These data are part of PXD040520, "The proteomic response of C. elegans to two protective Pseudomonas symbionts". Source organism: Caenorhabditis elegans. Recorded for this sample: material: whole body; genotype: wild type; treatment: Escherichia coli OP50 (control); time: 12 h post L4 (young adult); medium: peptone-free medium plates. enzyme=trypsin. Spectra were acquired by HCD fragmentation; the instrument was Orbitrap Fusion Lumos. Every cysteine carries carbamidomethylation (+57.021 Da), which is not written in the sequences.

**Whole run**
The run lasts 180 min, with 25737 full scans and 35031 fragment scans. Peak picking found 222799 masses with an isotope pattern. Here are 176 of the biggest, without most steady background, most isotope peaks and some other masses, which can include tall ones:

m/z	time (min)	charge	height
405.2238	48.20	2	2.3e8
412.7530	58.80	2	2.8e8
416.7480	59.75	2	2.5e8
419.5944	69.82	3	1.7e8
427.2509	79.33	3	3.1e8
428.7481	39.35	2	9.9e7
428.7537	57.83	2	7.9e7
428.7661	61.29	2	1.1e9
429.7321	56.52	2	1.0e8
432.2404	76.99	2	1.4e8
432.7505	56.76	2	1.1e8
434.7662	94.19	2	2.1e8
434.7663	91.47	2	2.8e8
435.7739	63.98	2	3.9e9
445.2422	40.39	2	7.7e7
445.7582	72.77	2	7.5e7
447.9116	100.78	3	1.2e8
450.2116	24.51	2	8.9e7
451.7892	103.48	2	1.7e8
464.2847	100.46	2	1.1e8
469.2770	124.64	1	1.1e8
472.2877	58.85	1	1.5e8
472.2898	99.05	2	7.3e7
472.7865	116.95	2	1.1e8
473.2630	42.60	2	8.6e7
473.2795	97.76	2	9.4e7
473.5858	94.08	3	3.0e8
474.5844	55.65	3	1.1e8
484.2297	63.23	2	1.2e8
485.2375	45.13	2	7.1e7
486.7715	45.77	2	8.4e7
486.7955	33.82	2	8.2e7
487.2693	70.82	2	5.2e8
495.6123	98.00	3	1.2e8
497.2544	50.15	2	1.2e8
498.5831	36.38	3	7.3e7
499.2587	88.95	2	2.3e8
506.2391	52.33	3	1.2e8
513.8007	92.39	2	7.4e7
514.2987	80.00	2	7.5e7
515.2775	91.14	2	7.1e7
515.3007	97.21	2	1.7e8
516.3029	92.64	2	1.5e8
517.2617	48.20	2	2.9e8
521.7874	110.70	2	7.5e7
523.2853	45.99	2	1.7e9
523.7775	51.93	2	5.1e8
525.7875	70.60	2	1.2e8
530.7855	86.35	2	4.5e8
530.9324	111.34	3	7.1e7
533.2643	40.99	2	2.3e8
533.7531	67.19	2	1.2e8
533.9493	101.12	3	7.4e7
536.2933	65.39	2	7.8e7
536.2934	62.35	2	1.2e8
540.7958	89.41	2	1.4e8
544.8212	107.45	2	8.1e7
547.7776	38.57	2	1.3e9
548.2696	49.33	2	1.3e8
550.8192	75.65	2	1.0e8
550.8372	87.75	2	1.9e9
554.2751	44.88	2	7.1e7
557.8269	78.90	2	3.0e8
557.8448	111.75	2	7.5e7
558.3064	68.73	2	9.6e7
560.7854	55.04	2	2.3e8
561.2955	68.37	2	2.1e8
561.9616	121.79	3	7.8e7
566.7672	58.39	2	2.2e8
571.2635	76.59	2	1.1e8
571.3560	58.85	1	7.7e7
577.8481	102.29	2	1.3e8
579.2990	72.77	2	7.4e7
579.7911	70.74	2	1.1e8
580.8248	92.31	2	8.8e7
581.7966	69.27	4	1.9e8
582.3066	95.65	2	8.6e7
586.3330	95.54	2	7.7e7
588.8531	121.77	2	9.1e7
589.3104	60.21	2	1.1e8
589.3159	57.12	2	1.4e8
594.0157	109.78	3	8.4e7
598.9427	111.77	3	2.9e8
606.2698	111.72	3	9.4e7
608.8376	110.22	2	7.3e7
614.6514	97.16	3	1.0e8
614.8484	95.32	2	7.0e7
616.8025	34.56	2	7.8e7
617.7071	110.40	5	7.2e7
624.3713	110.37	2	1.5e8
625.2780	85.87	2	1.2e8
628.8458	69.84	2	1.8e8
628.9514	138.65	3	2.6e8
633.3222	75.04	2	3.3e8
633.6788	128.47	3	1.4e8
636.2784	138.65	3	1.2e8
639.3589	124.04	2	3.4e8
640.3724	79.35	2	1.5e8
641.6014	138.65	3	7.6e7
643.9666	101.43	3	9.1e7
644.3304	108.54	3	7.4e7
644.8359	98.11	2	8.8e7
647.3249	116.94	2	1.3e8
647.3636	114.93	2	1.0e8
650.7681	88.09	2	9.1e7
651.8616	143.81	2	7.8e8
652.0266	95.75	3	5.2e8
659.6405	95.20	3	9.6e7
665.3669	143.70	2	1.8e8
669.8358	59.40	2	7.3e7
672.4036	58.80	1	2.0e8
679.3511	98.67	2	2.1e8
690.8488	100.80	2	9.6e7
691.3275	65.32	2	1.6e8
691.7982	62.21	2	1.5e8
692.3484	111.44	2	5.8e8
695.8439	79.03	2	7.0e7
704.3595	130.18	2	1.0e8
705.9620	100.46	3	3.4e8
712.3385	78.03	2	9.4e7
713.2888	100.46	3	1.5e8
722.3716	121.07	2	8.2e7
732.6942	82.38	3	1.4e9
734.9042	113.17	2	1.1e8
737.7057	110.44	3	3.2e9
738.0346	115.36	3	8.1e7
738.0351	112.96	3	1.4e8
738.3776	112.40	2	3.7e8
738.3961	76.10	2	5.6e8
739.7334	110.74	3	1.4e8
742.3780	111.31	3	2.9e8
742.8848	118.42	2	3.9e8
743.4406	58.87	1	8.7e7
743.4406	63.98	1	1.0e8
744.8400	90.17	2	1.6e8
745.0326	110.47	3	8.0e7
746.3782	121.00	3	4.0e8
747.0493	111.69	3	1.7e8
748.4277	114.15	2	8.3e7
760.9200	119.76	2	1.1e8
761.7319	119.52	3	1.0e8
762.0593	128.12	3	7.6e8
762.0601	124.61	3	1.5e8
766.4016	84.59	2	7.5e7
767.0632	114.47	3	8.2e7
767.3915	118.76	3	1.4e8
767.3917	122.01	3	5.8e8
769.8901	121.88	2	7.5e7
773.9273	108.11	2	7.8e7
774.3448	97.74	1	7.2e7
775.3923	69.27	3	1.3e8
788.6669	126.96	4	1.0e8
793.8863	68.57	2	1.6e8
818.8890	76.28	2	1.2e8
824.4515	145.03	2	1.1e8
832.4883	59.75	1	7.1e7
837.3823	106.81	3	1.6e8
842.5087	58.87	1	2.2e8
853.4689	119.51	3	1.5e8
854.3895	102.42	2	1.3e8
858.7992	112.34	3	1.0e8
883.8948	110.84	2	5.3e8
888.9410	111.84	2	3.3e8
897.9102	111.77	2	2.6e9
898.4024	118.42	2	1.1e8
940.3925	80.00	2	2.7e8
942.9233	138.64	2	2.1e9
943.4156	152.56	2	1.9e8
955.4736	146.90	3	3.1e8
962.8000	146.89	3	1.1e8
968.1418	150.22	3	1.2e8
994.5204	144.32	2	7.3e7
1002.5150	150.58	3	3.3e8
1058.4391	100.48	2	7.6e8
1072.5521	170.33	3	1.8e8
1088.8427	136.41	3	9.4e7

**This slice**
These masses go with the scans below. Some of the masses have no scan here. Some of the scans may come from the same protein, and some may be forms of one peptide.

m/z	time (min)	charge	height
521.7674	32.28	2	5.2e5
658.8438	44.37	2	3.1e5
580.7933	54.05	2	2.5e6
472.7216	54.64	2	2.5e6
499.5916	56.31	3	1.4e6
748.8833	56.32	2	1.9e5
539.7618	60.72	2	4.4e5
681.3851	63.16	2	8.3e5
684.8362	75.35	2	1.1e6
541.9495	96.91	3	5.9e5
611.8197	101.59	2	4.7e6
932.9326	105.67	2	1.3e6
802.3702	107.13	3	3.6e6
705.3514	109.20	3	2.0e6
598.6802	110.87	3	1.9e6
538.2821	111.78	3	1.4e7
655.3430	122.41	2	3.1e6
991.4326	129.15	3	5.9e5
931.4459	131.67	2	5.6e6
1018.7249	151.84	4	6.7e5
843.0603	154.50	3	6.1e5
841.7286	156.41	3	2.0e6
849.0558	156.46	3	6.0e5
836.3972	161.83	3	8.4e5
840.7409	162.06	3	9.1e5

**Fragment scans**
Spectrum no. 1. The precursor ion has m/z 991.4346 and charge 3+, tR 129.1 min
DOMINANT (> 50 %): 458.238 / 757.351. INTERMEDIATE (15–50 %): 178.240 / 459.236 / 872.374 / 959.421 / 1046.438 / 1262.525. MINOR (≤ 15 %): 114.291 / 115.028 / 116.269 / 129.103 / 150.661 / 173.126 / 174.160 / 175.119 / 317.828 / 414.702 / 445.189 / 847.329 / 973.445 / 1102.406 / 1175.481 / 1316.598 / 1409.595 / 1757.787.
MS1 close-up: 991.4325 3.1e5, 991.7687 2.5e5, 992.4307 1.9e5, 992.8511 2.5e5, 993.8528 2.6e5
Ion assignments: 757.351 (y(7)), 458.238 (y(4)), 959.421 (y(9)), 1046.438 (y(10)), 872.374 (y(8)), 1262.525 (y(12)), 1409.595 (y(13)), 1316.598 (b(13)-H2O), 847.329 (b(8)), 1175.481 (y(11)), 175.119 (y(1)), 445.189 (b(4))
Best hit: LEDSEGDTVSSITVEFSESSDPSDPADR via the M+1 peak - 90%

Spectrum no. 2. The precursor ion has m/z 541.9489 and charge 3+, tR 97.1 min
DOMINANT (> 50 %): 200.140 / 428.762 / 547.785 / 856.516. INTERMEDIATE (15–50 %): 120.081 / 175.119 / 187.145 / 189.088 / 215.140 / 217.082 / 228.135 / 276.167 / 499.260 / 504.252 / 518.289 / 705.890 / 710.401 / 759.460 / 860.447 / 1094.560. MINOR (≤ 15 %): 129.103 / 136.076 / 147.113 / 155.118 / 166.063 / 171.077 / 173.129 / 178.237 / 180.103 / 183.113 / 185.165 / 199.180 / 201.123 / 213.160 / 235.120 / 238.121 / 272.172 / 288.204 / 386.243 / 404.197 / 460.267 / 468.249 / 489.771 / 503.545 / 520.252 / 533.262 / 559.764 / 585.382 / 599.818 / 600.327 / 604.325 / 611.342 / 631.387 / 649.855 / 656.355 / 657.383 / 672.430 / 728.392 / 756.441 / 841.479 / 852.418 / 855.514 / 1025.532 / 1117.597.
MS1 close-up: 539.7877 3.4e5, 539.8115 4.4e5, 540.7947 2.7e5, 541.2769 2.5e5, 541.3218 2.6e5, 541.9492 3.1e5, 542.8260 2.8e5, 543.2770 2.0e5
Ion assignments: 547.785 (y(9)++), 1094.560 (y(9)), 860.447 (y(7)), 499.260 (y(8)++), 175.119 (y(1)), 217.082 (b(2)), 518.289 (y(4)), 189.088 (a(2)), 276.167 (y(2)), 604.325 (y(10)++), 728.392 (y(6)-H2O)
Best hit: TDSLLPHNDLIETR - 99%

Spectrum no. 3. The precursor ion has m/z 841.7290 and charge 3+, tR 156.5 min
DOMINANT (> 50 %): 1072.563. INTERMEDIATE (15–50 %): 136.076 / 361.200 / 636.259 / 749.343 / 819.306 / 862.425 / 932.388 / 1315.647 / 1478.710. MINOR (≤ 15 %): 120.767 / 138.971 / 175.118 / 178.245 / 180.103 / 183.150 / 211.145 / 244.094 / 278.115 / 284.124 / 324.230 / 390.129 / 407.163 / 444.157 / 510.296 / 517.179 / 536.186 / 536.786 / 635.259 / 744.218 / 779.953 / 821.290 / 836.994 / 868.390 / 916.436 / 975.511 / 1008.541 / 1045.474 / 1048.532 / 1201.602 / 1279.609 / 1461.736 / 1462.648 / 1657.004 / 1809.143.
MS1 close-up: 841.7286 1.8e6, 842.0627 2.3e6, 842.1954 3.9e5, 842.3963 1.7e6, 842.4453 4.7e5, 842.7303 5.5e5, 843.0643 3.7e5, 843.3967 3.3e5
Ion assignments: 1072.563 (y(8)), 361.200 (y(2)), 862.425 (y(6)), 932.388 (b(8)), 749.343 (y(5)), 636.259 (y(4)), 819.306 (b(7)), 136.076 (imm. Y), 1478.710 (y(11)), 1315.647 (y(10)), 1201.602 (y(9)), 278.115 (internal-YN), 211.145 (internal-PL), 1045.474 (b(9)), 975.511 (y(7)), 536.186 (b(4)), 183.150 (internal-PL-CO), 536.786 (y(8)++), 284.124 (internal-PAD), 868.390 (b(8)-CH4SO), 244.094 (internal-NE), 324.230 (internal-PLL), 175.118 (y(1)), 510.296 (internal-PADLI), 444.157 (internal-DCPA)
Best hit: IM[Oxidation]DCPADLIYNEPLLICDWR - 99%

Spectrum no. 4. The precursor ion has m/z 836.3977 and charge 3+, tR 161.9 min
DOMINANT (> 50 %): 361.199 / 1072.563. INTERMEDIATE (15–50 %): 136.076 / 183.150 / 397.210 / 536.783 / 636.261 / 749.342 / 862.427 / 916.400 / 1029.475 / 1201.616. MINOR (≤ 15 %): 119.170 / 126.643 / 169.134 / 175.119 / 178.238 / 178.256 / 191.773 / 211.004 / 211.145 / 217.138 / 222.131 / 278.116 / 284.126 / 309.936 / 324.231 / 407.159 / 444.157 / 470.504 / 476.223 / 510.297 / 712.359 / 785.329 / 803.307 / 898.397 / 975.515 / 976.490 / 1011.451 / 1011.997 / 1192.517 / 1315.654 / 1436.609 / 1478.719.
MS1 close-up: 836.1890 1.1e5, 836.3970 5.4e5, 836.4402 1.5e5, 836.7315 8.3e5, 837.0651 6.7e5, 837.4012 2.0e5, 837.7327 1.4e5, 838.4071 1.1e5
Against scan 3, the neutral mass is about 15.99 Da lighter. Recurring here: that scan's y(5), y(6), y(7), y(8), y(8)++, y(9), y(10) and y(11). Shifted by that mass: scan 3's b(7) to 803.307, b(8) to 916.400, b(9) to 1029.475.
Ion assignments: 1072.563 (y(8)), 361.199 (y(2)), 749.342 (y(5)), 862.427 (y(6)), 636.261 (y(4)), 916.400 (b(8)), 136.076 (imm. Y), 183.150 (internal-PL-CO), 1029.475 (b(9)), 397.210 (internal-PADL), 536.783 (y(8)++), 1201.616 (y(9)), 278.116 (internal-YN), 975.515 (y(7)), 803.307 (b(7)), 284.126 (internal-PAD), 1315.654 (y(10)), 1478.719 (y(11)), 324.231 (internal-PLL), 175.119 (y(1)), 217.138 (a(2)), 407.159 (internal-YNE), 444.157 (internal-DCPA), 211.145 (internal-PL), 510.297 (internal-PADLI), 476.223 (y(3)), 898.397 (b(8)-H2O), 1011.451 (b(9)-H2O)
Best hit: IMDCPADLIYNEPLLICDWR - 99%

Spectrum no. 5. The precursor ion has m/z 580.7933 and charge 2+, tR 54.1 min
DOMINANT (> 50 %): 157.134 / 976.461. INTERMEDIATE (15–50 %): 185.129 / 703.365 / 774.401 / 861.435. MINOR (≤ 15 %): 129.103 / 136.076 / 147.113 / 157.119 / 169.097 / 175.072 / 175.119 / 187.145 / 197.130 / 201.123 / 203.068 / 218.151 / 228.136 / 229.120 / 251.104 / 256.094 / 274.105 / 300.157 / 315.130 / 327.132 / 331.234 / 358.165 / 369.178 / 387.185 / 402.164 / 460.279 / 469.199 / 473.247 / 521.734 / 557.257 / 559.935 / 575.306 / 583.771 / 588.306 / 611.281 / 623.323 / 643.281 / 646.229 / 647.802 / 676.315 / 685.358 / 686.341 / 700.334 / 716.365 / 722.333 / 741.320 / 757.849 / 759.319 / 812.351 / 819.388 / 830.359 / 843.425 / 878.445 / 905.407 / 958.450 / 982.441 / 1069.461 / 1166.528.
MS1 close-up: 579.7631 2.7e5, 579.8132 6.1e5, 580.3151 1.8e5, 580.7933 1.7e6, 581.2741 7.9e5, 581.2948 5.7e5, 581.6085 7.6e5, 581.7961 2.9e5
Ion assignments: 976.461 (y(9)), 157.134 (a(2)), 861.435 (y(8)), 185.129 (b(2)), 774.401 (y(7)), 703.365 (y(6)), 575.306 (y(5)), 300.157 (b(3)), 958.450 (y(9)-H2O), 331.234 (y(3)), 460.279 (y(4)), 229.120 (internal-LD), 218.151 (y(2)), 686.341 (y(6)-NH3), 147.113 (y(1)), 256.094 (internal-DSA-H2O), 203.068 (internal-DS), 830.359 (b(8)), 685.358 (y(6)-H2O), 358.165 (internal-DEL), 175.072 (internal-DS-CO), 843.425 (y(8)-H2O), 387.185 (b(4)), 201.123 (y(2)-NH3), 274.105 (internal-DSA), 812.351 (b(8)-H2O), 369.178 (b(4)-H2O), 402.164 (internal-DSAQ), 129.103 (y(1)-H2O), 315.130 (internal-AQD)
Best hit: ALDSAQDELAK - 99%

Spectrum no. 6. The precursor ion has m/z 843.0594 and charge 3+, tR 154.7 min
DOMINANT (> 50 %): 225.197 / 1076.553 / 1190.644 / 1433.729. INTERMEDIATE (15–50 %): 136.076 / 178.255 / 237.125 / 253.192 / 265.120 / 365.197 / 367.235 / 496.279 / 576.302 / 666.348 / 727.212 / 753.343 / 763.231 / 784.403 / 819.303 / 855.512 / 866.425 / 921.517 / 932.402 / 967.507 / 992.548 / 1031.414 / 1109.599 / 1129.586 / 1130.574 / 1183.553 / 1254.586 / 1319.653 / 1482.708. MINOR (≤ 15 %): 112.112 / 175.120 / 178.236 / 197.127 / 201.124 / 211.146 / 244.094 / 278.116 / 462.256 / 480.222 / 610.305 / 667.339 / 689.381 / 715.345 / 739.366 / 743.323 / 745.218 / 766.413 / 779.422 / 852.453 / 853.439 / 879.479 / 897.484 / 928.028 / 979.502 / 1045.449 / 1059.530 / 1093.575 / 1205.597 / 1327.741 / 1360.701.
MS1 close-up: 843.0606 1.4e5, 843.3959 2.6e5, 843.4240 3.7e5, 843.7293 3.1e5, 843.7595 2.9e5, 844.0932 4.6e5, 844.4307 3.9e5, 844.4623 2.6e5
Relative to scan 3, this peptide measures about 3.99 Da heavier. Recurring here: scan 3's b(7), b(8) and y(1). Shifted by that mass: that scan's y(2) to 365.197, y(5) to 753.343, y(6) to 866.425, y(7) to 979.502, y(8) to 1076.553.
Ion assignments: 1076.553 (y(8)), 1319.653 (y(10)), 866.425 (y(6)), 365.197 (y(2)), 932.402 (b(8)), 1482.708 (y(11)), 136.076 (imm. Y), 819.303 (b(7)), 753.343 (y(5)), 979.502 (y(7)), 1059.530 (y(8)-NH3), 1045.449 (b(9)), 1205.597 (y(9)), 480.222 (y(3)), 175.120 (y(1)), 197.127 (b(2)-CH4SO)
Best hit: IM[Oxidation]DCPADLIYNEPLLICDW[Trp->Kynurenin]R - 80%; alternatively IMDCP[Oxidation]ADLIYNEPLLICDW[Trp->Kynurenin]R - 5%
Localization is not certain.

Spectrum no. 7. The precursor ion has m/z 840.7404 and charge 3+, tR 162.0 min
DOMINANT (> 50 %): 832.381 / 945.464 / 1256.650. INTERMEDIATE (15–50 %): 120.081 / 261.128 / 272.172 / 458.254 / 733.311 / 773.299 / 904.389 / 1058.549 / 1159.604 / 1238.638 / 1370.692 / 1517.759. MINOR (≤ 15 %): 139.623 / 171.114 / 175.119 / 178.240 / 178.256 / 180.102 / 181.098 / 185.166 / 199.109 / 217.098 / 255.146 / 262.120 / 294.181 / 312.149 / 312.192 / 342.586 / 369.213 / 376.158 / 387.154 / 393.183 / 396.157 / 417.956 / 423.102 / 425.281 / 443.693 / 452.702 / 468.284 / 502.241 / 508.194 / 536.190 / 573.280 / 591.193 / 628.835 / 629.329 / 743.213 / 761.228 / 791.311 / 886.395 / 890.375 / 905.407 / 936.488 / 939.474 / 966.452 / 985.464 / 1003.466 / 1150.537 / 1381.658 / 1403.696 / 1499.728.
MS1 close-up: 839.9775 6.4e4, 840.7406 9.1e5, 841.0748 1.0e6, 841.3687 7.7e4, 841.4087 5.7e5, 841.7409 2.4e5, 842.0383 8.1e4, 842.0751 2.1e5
Ion assignments: 1256.650 (y(10)), 945.464 (y(7)), 832.381 (y(6)), 1058.549 (y(8)), 733.311 (y(5)), 458.254 (y(3)), 1370.692 (y(11)), 904.389 (b(8)), 1159.604 (y(9)), 773.299 (b(7)-H2O), 120.081 (imm. F), 272.172 (y(2)), 261.128 (b(2)), 1517.759 (y(12)), 1238.638 (y(10)-H2O), 791.311 (b(7)), 536.190 (b(4)), 181.098 (internal-PT-H2O), 1003.466 (b(9)), 262.120 (internal-FN), 573.280 (y(4)), 508.194 (a(4)), 628.835 (y(10)++), 468.284 (internal-PASLV), 985.464 (b(9)-H2O), 294.181 (internal-PTI-H2O), 886.395 (b(8)-H2O), 312.192 (internal-PTI), 376.158 (b(3)), 423.102 (internal-M[Oxidation]DC), 199.109 (internal-PT), 175.119 (y(1)), 425.281 (internal-PTIL), 255.146 (y(2)-NH3), 171.114 (internal-PT-CO), 369.213 (internal-PASL), 1150.537 (b(10))
Best hit: IM[Oxidation]DCPASLVFNPTILVCDWPR - 99%

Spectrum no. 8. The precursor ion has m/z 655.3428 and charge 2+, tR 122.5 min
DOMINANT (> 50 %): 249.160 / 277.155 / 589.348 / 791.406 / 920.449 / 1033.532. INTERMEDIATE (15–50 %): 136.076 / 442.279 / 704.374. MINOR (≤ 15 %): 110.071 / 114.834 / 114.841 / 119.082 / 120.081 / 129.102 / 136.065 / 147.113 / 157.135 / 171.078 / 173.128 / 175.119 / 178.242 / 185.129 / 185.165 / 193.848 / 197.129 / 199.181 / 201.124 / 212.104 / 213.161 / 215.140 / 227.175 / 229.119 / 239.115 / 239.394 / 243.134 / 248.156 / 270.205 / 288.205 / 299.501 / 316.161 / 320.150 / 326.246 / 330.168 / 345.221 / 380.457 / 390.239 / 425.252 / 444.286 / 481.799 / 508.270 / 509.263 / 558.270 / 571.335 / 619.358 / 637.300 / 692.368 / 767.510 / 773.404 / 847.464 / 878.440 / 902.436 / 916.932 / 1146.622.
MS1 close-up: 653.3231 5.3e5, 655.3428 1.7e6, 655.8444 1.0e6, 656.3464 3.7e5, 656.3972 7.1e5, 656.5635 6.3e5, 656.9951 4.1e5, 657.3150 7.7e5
Ion assignments: 1033.532 (y(9)), 249.160 (a(2)), 920.449 (y(8)), 791.406 (y(7)), 589.348 (y(5)), 277.155 (b(2)), 136.076 (imm. Y), 442.279 (y(4)), 704.374 (y(6)), 243.134 (internal-LE), 215.140 (internal-LE-CO), 902.436 (y(8)-H2O), 199.181 (internal-LL-CO), 425.252 (y(4)-NH3), 175.119 (y(1)), 1146.622 (y(10)), 120.081 (imm. F), 227.175 (internal-LL), 390.239 (b(3)), 330.168 (internal-LES), 345.221 (y(3)), 508.270 (y(9)-H2O++), 773.404 (y(7)-H2O), 288.205 (y(2))
Best hit: YLLESDFPGIR - 99%

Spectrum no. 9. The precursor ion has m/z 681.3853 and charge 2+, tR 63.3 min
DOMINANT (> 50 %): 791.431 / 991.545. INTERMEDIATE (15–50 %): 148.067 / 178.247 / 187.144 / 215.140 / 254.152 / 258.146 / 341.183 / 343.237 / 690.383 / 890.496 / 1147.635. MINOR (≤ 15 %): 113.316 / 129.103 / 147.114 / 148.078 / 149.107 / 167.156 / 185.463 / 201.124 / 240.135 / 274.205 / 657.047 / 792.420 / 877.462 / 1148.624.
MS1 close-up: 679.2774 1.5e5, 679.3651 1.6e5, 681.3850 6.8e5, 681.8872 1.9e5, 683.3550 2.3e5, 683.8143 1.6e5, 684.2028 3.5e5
Ion assignments: 991.545 (y(10)), 791.431 (y(8)), 254.152 (b(3)-H2O), 890.496 (y(9)), 690.383 (y(7)), 1147.635 (y(12)), 215.140 (b(2)), 258.146 (internal-TGV), 187.144 (a(2)), 201.124 (internal-VT), 129.103 (y(1)-H2O), 240.135 (internal-TGV-H2O), 147.114 (y(1))
Best hit: LTGVTVTGAQTSVK - 90%

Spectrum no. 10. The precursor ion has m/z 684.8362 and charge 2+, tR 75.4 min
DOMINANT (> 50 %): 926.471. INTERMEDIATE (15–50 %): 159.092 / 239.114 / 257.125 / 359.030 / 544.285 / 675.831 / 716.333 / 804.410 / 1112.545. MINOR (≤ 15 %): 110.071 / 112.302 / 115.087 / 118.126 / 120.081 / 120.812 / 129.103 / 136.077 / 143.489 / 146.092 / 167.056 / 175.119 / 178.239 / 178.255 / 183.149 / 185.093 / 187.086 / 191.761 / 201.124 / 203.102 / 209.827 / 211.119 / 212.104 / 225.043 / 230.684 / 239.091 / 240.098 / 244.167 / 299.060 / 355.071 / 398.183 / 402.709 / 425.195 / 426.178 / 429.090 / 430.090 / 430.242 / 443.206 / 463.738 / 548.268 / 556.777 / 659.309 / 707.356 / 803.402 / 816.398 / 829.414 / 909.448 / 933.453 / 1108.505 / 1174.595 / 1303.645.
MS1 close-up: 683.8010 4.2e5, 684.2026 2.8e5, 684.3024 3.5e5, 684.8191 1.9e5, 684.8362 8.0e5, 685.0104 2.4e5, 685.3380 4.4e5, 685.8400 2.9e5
Ion assignments: 926.471 (y(9)), 1112.545 (y(10)), 716.333 (y(7)), 675.831 (p-H2O++), 544.285 (y(5)), 159.092 (imm. W), 257.125 (b(2)), 239.114 (b(2)-H2O), 463.738 (y(9)++), 829.414 (y(8)), 240.098 (b(2)-NH3), 425.195 (b(3)-H2O), 430.242 (y(4)), 426.178 (b(3)-NH3), 443.206 (b(3)), 548.268 (y(10)-NH3++), 175.119 (y(1)), 909.448 (y(9)-NH3), 556.777 (y(10)++), 212.104 (internal-NP), 659.309 (y(6)), 185.093 (internal-PS)
Best hit: QQWPIGDNPSAR - 99%

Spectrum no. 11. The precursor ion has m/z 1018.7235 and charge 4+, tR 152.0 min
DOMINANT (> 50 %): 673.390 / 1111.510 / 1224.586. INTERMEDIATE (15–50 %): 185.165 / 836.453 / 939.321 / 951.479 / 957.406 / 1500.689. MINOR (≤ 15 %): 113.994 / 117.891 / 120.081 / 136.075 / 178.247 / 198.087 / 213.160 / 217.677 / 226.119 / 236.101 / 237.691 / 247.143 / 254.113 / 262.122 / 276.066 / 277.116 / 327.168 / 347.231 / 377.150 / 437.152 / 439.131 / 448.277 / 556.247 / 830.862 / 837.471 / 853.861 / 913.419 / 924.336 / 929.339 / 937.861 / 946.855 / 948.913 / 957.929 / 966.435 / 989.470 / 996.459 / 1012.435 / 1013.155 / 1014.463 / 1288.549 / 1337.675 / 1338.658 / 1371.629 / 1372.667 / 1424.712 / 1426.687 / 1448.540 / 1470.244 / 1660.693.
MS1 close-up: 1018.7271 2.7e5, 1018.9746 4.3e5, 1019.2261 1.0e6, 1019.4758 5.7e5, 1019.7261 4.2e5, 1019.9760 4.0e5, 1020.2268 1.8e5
Ion assignments: 1111.510 (y(9)), 673.390 (y(6)), 836.453 (y(7)), 951.479 (y(8)), 1500.689 (b(13)), 185.165 (a(2)), 957.406 (b(17)-H2O++), 1371.629 (b(12)), 1424.712 (y(12)), 448.277 (y(4)), 830.862 (b(14)++), 439.131 (internal-CDY), 1014.463 (p-NH3++++), 276.066 (internal-CD), 1337.675 (y(11)), 347.231 (y(3)), 213.160 (b(2)), 996.459 (b(9)), 327.168 (internal-PQT), 226.119 (internal-PQ), 437.152 (internal-FEC), 556.247 (b(10)++), 277.116 (internal-FE), 120.081 (imm. F), 247.143 (internal-VF), 136.075 (imm. Y)
Best hit: VLSCQN[Deamidated]GHVDIFECPSSLVFNDQSLICDYPQTSLK - 90%

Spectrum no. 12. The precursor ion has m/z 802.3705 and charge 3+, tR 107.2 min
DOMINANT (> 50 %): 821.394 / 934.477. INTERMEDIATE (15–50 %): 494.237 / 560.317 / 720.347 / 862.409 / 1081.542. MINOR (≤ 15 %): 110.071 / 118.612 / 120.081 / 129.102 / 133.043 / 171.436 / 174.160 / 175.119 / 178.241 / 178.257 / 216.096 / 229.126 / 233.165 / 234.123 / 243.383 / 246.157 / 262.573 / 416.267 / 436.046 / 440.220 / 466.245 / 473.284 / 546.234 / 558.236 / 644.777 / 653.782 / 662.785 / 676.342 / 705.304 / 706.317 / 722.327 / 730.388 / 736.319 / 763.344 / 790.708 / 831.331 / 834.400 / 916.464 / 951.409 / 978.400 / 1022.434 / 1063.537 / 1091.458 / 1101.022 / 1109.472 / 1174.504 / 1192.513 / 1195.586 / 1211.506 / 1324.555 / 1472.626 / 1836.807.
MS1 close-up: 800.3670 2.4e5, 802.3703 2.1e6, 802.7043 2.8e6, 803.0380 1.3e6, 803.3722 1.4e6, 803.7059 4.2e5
Ion assignments: 821.394 (y(8)), 934.477 (y(9)), 720.347 (y(7)), 560.317 (y(6)), 1081.542 (y(10)), 862.409 (b(9)), 494.237 (b(5)), 1195.586 (y(11)), 1324.555 (b(13)), 473.284 (y(5)), 1022.434 (b(10)), 175.119 (y(1)), 736.319 (b(14)++), 916.464 (y(9)-H2O), 706.317 (b(7)), 120.081 (imm. F), 1109.472 (b(11)), 466.245 (a(5)), 763.344 (b(8)), 1091.458 (b(11)-H2O), 1192.513 (b(12)-H2O), 246.157 (y(2)), 133.043 (imm. C(cam)), 546.234 (b(11)-H2O++), 662.785 (b(13)++), 1063.537 (y(10)-H2O), 216.096 (a(3)), 1101.022 (y(21)-H2O++), 416.267 (y(4)), 653.782 (b(13)-H2O++), 110.071 (imm. H)
Best hit: ADGIHPN[Deamidated]GVCSTNFLTCSGGIAR - 98%

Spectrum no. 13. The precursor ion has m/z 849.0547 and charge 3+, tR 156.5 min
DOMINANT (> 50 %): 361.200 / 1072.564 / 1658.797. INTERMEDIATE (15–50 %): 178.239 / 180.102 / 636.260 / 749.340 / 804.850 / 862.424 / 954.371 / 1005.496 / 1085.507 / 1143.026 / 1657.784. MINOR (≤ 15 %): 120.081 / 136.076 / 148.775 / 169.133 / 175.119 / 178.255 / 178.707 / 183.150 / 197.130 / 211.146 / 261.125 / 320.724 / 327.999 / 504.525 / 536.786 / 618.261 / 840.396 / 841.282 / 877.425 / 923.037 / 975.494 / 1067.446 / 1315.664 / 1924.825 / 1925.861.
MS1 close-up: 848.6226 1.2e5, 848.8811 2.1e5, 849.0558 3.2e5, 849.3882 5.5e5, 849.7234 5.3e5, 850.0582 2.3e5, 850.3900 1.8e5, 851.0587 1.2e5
Relative to scan 3, the neutral mass is about 21.98 Da heavier. Recurring here: scan 3's y(2), y(4), y(5), y(6), y(7), y(8), y(8)++ and y(10). Shifted by that mass: scan 3's b(7) to 841.282, b(8) to 954.371, b(9) to 1067.446.
Ion assignments: 1072.564 (y(8)), 361.200 (y(2)), 1143.026 (y(18)++), 1005.496 (y(16)++), 862.424 (y(6)), 749.340 (y(5)), 1085.507 (y(17)++), 636.260 (y(4)), 954.371 (b(8)), 975.494 (y(7)), 1067.446 (b(9)), 136.076 (imm. Y), 841.282 (b(7)), 1315.664 (y(10)), 175.119 (y(1)), 211.146 (internal-PL), 183.150 (internal-PL-CO), 261.125 (b(2)), 536.786 (y(8)++), 197.130 (b(2)-CH4SO)
Best hit: IM[Oxidation]DCPADLIYNEPLLICDWR with a sodium ion in place of a proton (+21.982 Da) (unlocalised) - 90%

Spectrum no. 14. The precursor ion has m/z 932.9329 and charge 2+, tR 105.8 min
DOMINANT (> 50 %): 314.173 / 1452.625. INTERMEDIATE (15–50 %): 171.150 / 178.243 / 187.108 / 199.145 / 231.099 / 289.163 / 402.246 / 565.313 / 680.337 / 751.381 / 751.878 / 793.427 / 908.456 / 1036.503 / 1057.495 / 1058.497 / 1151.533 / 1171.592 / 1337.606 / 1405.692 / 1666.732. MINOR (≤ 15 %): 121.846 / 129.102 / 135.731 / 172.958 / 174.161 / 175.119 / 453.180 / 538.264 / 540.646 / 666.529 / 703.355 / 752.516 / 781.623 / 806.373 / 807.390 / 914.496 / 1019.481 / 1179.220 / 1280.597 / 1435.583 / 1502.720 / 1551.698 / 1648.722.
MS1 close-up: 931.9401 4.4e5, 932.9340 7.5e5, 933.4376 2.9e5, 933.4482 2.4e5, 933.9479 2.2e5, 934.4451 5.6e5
Ion assignments: 1452.625 (y(12)), 314.173 (b(3)), 1337.606 (y(11)), 565.313 (y(4)), 171.150 (a(2)), 793.427 (y(6)), 680.337 (y(5)), 1151.533 (y(9)), 1666.732 (y(14)), 199.145 (b(2)), 1036.503 (y(8)), 908.456 (y(7)), 402.246 (y(3)), 289.163 (y(2)), 1435.583 (y(12)-NH3), 1280.597 (y(10)), 1551.698 (y(13)), 1019.481 (y(8)-NH3), 175.119 (y(1)), 1648.722 (y(14)-H2O)
Best hit: VVDVN[Deamidated]GEDQDIDYLNR - 99%

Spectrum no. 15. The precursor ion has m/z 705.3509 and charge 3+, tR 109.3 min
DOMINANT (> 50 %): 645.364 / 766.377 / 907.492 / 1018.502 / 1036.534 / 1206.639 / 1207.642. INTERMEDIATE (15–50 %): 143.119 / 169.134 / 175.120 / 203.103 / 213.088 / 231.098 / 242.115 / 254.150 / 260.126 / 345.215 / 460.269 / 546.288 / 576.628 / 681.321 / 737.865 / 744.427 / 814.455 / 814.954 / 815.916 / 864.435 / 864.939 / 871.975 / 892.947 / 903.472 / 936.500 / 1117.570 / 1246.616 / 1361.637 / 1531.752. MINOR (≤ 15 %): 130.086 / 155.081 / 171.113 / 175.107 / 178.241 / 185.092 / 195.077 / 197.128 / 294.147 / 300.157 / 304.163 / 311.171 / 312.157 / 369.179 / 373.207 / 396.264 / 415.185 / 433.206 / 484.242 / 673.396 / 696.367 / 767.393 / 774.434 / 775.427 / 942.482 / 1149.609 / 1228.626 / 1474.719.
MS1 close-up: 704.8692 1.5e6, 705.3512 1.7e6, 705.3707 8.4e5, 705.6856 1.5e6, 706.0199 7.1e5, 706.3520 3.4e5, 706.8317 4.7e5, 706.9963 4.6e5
Ion assignments: 766.377 (y(13)++), 1018.502 (y(8)), 892.947 (y(16)++), 1361.637 (y(11)), 864.939 (y(15)++ M+1), 213.088 (b(2)-H2O), 864.435 (y(15)++), 1117.570 (y(9)), 169.134 (internal-PV-CO), 681.321 (y(11)++), 203.103 (a(2)), 1531.752 (y(13)), 815.916 (y(14)++), 903.472 (y(7)), 175.120 (y(1)), 1246.616 (y(10)), 231.098 (b(2)), 143.119 (internal-GI-CO), 460.269 (y(3)), 254.150 (internal-VGP), 737.865 (y(12)++), 312.157 (b(3)-H2O), 942.482 (y(17)++), 171.113 (internal-GI), 155.081 (internal-GP), 197.128 (internal-PV), 1474.719 (y(12)), 774.434 (y(6)), 369.179 (b(4)-H2O), 484.242 (b(5)), 415.185 (internal-GIDE), 311.171 (internal-GPVG)
Best hit: ETVGPVGIDEVDEEGKWVR - 99%

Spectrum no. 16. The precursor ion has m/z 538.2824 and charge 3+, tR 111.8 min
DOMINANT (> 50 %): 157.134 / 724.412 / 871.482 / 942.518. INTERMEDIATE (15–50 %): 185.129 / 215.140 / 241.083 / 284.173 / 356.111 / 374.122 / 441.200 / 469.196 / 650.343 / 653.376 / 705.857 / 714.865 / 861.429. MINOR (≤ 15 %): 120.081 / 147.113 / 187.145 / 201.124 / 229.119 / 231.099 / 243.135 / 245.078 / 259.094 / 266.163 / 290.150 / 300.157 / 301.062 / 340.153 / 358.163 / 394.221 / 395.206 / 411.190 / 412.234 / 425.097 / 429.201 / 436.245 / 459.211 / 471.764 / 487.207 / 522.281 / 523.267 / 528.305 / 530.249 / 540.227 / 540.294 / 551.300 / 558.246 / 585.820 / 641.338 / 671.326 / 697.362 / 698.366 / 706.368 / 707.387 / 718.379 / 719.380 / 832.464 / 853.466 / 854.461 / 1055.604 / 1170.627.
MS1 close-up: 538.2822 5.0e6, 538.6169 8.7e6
Ion assignments: 157.134 (a(2)), 871.482 (y(7)), 724.412 (y(6)), 942.518 (y(8)), 653.376 (y(5)), 185.129 (b(2)), 356.111 (internal-EED-H2O), 374.122 (internal-EED), 714.865 (y(12)++), 215.140 (internal-LE-CO), 650.343 (y(11)++), 284.173 (y(2)), 705.857 (y(12)-H2O++), 241.083 (internal-EE-H2O), 540.294 (y(4)), 558.246 (b(5)), 471.764 (y(8)++), 523.267 (y(4)-NH3), 1170.627 (y(10)), 585.820 (y(10)++), 1055.604 (y(9)), 243.135 (internal-LE), 358.163 (internal-EDL), 528.305 (y(9)++), 540.227 (b(5)-H2O), 120.081 (imm. F), 201.124 (internal-DL-CO), 487.207 (internal-LEED), 412.234 (y(3)), 436.245 (y(7)++), 340.153 (internal-EDL-H2O), 245.078 (internal-ED), 229.119 (internal-DL), 231.099 (internal-EE-CO), 300.157 (internal-DLA), 641.338 (y(11)-H2O++), 522.281 (y(4)-H2O), 259.094 (internal-EE), 394.221 (y(3)-H2O), 266.163 (y(2)-H2O), 530.249 (a(5)), 395.206 (y(3)-NH3), 429.201 (internal-EDLA), 854.461 (y(7)-NH3), 671.326 (b(6)), 147.113 (y(1)), 290.150 (internal-AFA), 707.387 (y(6)-NH3)
Best hit: ALEEDLAFALQQHK - 99%

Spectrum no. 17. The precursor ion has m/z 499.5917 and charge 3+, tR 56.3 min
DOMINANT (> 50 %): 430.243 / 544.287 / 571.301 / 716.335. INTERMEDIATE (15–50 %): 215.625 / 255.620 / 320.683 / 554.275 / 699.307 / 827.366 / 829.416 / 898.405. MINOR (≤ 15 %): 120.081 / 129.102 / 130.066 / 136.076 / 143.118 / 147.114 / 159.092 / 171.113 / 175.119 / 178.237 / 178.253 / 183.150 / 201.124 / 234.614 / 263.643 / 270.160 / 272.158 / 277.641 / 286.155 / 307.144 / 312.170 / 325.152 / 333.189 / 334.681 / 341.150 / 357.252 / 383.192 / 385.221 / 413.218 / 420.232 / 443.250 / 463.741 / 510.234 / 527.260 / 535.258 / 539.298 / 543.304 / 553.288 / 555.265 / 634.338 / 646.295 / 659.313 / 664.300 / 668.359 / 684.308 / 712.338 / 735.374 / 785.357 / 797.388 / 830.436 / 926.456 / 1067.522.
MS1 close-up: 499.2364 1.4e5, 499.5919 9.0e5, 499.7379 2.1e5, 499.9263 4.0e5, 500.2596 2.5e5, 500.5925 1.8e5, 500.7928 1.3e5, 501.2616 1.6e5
Compared with scan 10, the neutral mass is about 128.10 Da heavier. The peaks in common include that scan's y(1), y(4), y(5), y(6), y(7), y(8) and y(9)++. Shifted by that mass: that scan's b(2) to 385.221 (b(3) here), b(3) to 571.301 (b(4) here).
Ion assignments: 716.335 (y(7)), 571.301 (b(4)), 430.243 (y(4)), 544.287 (y(5)), 554.275 (b(4)-NH3), 699.307 (y(7)-NH3), 829.416 (y(8)), 215.625 (y(4)++), 333.189 (y(3)), 175.119 (y(1)), 143.118 (internal-IG-CO), 171.113 (internal-IG), 385.221 (b(3)), 383.192 (internal-PIGD), 159.092 (imm. W), 659.313 (y(6)), 286.155 (b(4)++), 413.218 (y(4)-NH3), 334.681 (b(5)++), 463.741 (y(9)++), 263.643 (y(5)-H2O++), 277.641 (b(4)-NH3++), 543.304 (a(4)), 527.260 (y(5)-NH3), 668.359 (b(5)), 553.288 (b(4)-H2O), 1067.522 (b(9)), 120.081 (b(2)-H2O++)
Best hit: KQQWPIGDNPSAR - 99%

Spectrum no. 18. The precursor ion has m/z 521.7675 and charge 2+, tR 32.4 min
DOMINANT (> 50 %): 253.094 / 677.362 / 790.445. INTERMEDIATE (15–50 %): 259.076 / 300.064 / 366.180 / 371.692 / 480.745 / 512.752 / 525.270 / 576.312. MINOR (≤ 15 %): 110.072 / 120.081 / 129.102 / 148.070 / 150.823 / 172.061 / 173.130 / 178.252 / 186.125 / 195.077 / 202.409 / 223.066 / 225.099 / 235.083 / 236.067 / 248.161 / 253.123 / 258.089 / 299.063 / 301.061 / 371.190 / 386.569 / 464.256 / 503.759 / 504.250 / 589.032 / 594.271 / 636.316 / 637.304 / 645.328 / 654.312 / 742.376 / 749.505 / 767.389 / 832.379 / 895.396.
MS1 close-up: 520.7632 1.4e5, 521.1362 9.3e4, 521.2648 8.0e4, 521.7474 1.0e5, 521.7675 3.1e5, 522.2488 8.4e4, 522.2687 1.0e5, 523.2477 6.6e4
Ion assignments: 253.094 (b(2)), 790.445 (y(7)), 677.362 (y(6)), 576.312 (y(5)), 366.180 (b(3)), 464.256 (y(8)++), 235.083 (b(2)-H2O), 225.099 (a(2)), 110.072 (imm. H)
Best hit: DHLTSLNSR - 99%

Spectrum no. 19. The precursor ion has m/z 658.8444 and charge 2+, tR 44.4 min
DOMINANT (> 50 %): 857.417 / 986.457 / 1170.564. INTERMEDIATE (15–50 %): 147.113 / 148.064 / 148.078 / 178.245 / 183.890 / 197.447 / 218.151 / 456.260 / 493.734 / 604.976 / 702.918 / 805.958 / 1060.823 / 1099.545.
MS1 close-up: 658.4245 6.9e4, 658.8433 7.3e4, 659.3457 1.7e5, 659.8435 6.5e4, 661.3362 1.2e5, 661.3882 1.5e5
Against scan 5, the neutral mass is about 156.10 Da heavier. The peaks in common include scan 5's y(1) and y(2). Moved by the same mass: that scan's b(3) to 456.260 (b(4) here), b(8) to 986.457 (b(9) here).
Ion assignments: 986.457 (b(9)), 857.417 (b(8)), 456.260 (b(4)), 218.151 (y(2)), 1099.545 (b(10)), 493.734 (b(9)++), 147.113 (y(1))
Best hit: RALDSAQDELAK - 90%

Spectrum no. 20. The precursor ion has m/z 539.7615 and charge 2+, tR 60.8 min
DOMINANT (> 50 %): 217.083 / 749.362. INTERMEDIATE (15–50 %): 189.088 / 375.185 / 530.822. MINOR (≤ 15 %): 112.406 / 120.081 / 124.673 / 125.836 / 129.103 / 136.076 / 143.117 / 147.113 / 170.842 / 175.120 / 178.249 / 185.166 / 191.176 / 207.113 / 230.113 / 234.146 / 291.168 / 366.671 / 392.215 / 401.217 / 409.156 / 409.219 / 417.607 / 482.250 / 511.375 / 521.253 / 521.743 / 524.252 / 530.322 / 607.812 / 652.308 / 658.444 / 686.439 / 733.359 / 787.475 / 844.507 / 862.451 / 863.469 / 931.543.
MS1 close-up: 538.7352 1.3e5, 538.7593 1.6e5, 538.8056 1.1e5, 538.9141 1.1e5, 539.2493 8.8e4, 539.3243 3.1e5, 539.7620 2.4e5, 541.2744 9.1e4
Ion assignments: 749.362 (y(6)), 217.083 (b(2)), 375.185 (y(6)++), 189.088 (a(2)), 120.081 (imm. F), 652.308 (y(5)), 862.451 (y(7)), 524.252 (y(4)), 175.120 (y(1)), 366.671 (y(6)-NH3++), 409.219 (y(3))
Best hit: SEIPQDSFR - 99%

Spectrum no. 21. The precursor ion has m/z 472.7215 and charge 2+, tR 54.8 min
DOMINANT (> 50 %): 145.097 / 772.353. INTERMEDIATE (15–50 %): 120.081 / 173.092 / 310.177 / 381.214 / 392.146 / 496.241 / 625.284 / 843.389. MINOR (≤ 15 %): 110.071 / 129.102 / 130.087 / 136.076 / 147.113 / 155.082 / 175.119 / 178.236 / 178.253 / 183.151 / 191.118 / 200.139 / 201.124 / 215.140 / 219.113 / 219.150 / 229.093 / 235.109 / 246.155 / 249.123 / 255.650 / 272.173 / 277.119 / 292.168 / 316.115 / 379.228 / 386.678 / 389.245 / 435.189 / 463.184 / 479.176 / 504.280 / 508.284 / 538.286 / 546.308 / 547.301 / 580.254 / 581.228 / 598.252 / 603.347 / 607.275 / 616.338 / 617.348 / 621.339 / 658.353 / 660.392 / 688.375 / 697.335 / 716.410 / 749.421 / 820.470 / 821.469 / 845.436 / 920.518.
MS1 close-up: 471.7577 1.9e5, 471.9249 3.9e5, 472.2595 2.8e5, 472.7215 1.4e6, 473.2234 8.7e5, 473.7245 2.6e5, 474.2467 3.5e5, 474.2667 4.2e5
Ion assignments: 772.353 (y(6)), 145.097 (a(2)), 173.092 (b(2)), 625.284 (y(5)), 496.241 (y(4)), 310.177 (y(2)), 843.389 (y(7)), 120.081 (imm. F), 392.146 (internal-FED), 381.214 (y(3)), 463.184 (internal-AFED), 147.113 (y(1)), 277.119 (internal-FE), 249.123 (internal-FE-CO), 607.275 (y(5)-H2O), 129.102 (y(1)-H2O), 136.076 (imm. Y), 191.118 (internal-AF-CO), 316.115 (internal-EDA), 292.168 (a(3)), 155.082 (b(2)-H2O), 130.087 (y(1)-NH3), 386.678 (y(6)++), 235.109 (internal-AY), 219.113 (internal-AF), 479.176 (internal-EDAY)
Best hit: TAFEDAYK - 99%

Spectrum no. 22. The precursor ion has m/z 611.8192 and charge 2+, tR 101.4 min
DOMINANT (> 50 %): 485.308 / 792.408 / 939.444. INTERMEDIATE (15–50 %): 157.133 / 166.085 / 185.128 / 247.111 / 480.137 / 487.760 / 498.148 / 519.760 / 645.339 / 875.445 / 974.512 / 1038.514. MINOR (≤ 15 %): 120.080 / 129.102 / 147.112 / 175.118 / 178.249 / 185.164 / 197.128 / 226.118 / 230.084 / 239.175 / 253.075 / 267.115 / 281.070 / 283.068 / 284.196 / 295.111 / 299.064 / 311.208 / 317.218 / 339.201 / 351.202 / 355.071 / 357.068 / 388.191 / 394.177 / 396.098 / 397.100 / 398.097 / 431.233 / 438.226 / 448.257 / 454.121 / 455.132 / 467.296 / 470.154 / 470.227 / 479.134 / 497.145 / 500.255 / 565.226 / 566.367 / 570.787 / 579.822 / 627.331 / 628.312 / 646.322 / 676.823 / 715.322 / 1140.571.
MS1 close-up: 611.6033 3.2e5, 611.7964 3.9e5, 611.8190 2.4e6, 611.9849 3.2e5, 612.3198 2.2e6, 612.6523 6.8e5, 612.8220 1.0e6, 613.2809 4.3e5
Ion assignments: 792.408 (y(7)), 939.444 (y(8)), 485.308 (y(5)), 157.133 (a(2)), 185.128 (b(2)), 1038.514 (y(9)), 875.445 (y(8)-CH4SO), 645.339 (y(6)), 974.512 (y(9)-CH4SO), 487.760 (y(9)-CH4SO++), 247.111 (internal-VM[Oxidation]), 519.760 (y(9)++), 284.196 (b(3)), 470.227 (y(8)++), 317.218 (y(3)), 147.112 (y(1)), 438.226 (y(8)-CH4SO++), 431.233 (b(4)), 579.822 (p-CH4SO++), 129.102 (y(1)-H2O), 120.080 (imm. F), 628.312 (y(6)-NH3), 267.115 (internal-M[Oxidation]F-CO), 388.191 (y(7)-NH3++), 394.177 (internal-VM[Oxidation]F), 295.111 (internal-M[Oxidation]F), 226.118 (internal-PAG), 339.201 (internal-PAGL)
Best hit: AIVM[Oxidation]FCPAGLK - 99%

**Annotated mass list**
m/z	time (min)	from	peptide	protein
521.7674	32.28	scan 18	DHLTSLNSR	lmn-1
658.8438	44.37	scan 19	RALDSAQDELAK	lmn-1
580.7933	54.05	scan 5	ALDSAQDELAK	lmn-1
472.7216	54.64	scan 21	TAFEDAYK	lmn-1
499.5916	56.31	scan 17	KQQWPIGDNPSAR	lmn-1
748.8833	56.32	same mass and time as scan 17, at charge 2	KQQWPIGDNPSAR	lmn-1
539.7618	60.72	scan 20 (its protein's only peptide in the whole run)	SEIPQDSFR	xrn-1 (rests on one peptide)
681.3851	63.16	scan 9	LTGVTVTGAQTSVK	C17G10.1
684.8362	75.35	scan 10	QQWPIGDNPSAR	lmn-1
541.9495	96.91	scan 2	TDSLLPHNDLIETR	C17G10.1
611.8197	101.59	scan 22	AIVM[Oxidation]FCPAGLK	cpg-2
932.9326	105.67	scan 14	VVDVN[Deamidated]GEDQDIDYLNR	lmn-1
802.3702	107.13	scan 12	ADGIHPN[Deamidated]GVCSTNFLTCSGGIAR	cpg-2
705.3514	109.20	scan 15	ETVGPVGIDEVDEEGKWVR	lmn-1
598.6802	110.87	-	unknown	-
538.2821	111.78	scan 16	ALEEDLAFALQQHK	lmn-1
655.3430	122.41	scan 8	YLLESDFPGIR	Receptor-mediated endocytosis 1 isoform II (Q7KFZ3)
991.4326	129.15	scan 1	LEDSEGDTVSSITVEFSESSDPSDPADR via the M+1 peak	lmn-1
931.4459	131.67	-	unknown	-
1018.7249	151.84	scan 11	VLSCQN[Deamidated]GHVDIFECPSSLVFNDQSLICDYPQTSLK	cpg-2
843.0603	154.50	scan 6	IM[Oxidation]DCPADLIYNEPLLICDW[Trp->Kynurenin]R (site uncertain)	cpg-2
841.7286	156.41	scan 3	IM[Oxidation]DCPADLIYNEPLLICDWR	cpg-2
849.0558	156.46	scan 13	IM[Oxidation]DCPADLIYNEPLLICDWR and a sodium ion in place of a proton (+21.982 Da), position not fixed by the fragments	cpg-2
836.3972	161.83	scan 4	IMDCPADLIYNEPLLICDWR	cpg-2
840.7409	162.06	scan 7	IM[Oxidation]DCPASLVFNPTILVCDWPR	cpg-2

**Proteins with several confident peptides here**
- Scans 1, 5, 10, 14, 15, 16, 17, 18, 19 and 21: 10 peptides of Lamin-1 (lmn-1, Q21443). These scans cover residues 47-55, 104-115, 213-226, 275-282, 420-435, 442-460 and 522-562 of its 566 residues.
- Scans 2 and 9: 2 peptides of uS12 prolyl 3-hydroxylase (C17G10.1, Q09973). These scans cover residues 149-162 and 361-374 of its 480 residues.
- Scans 3, 4, 6, 7, 11, 12, 13 and 22: 5 peptides of Chondroitin proteoglycan-2 (cpg-2, P41996). These scans cover residues 51-70, 251-294, 332-342 and 419-453 of its 524 residues.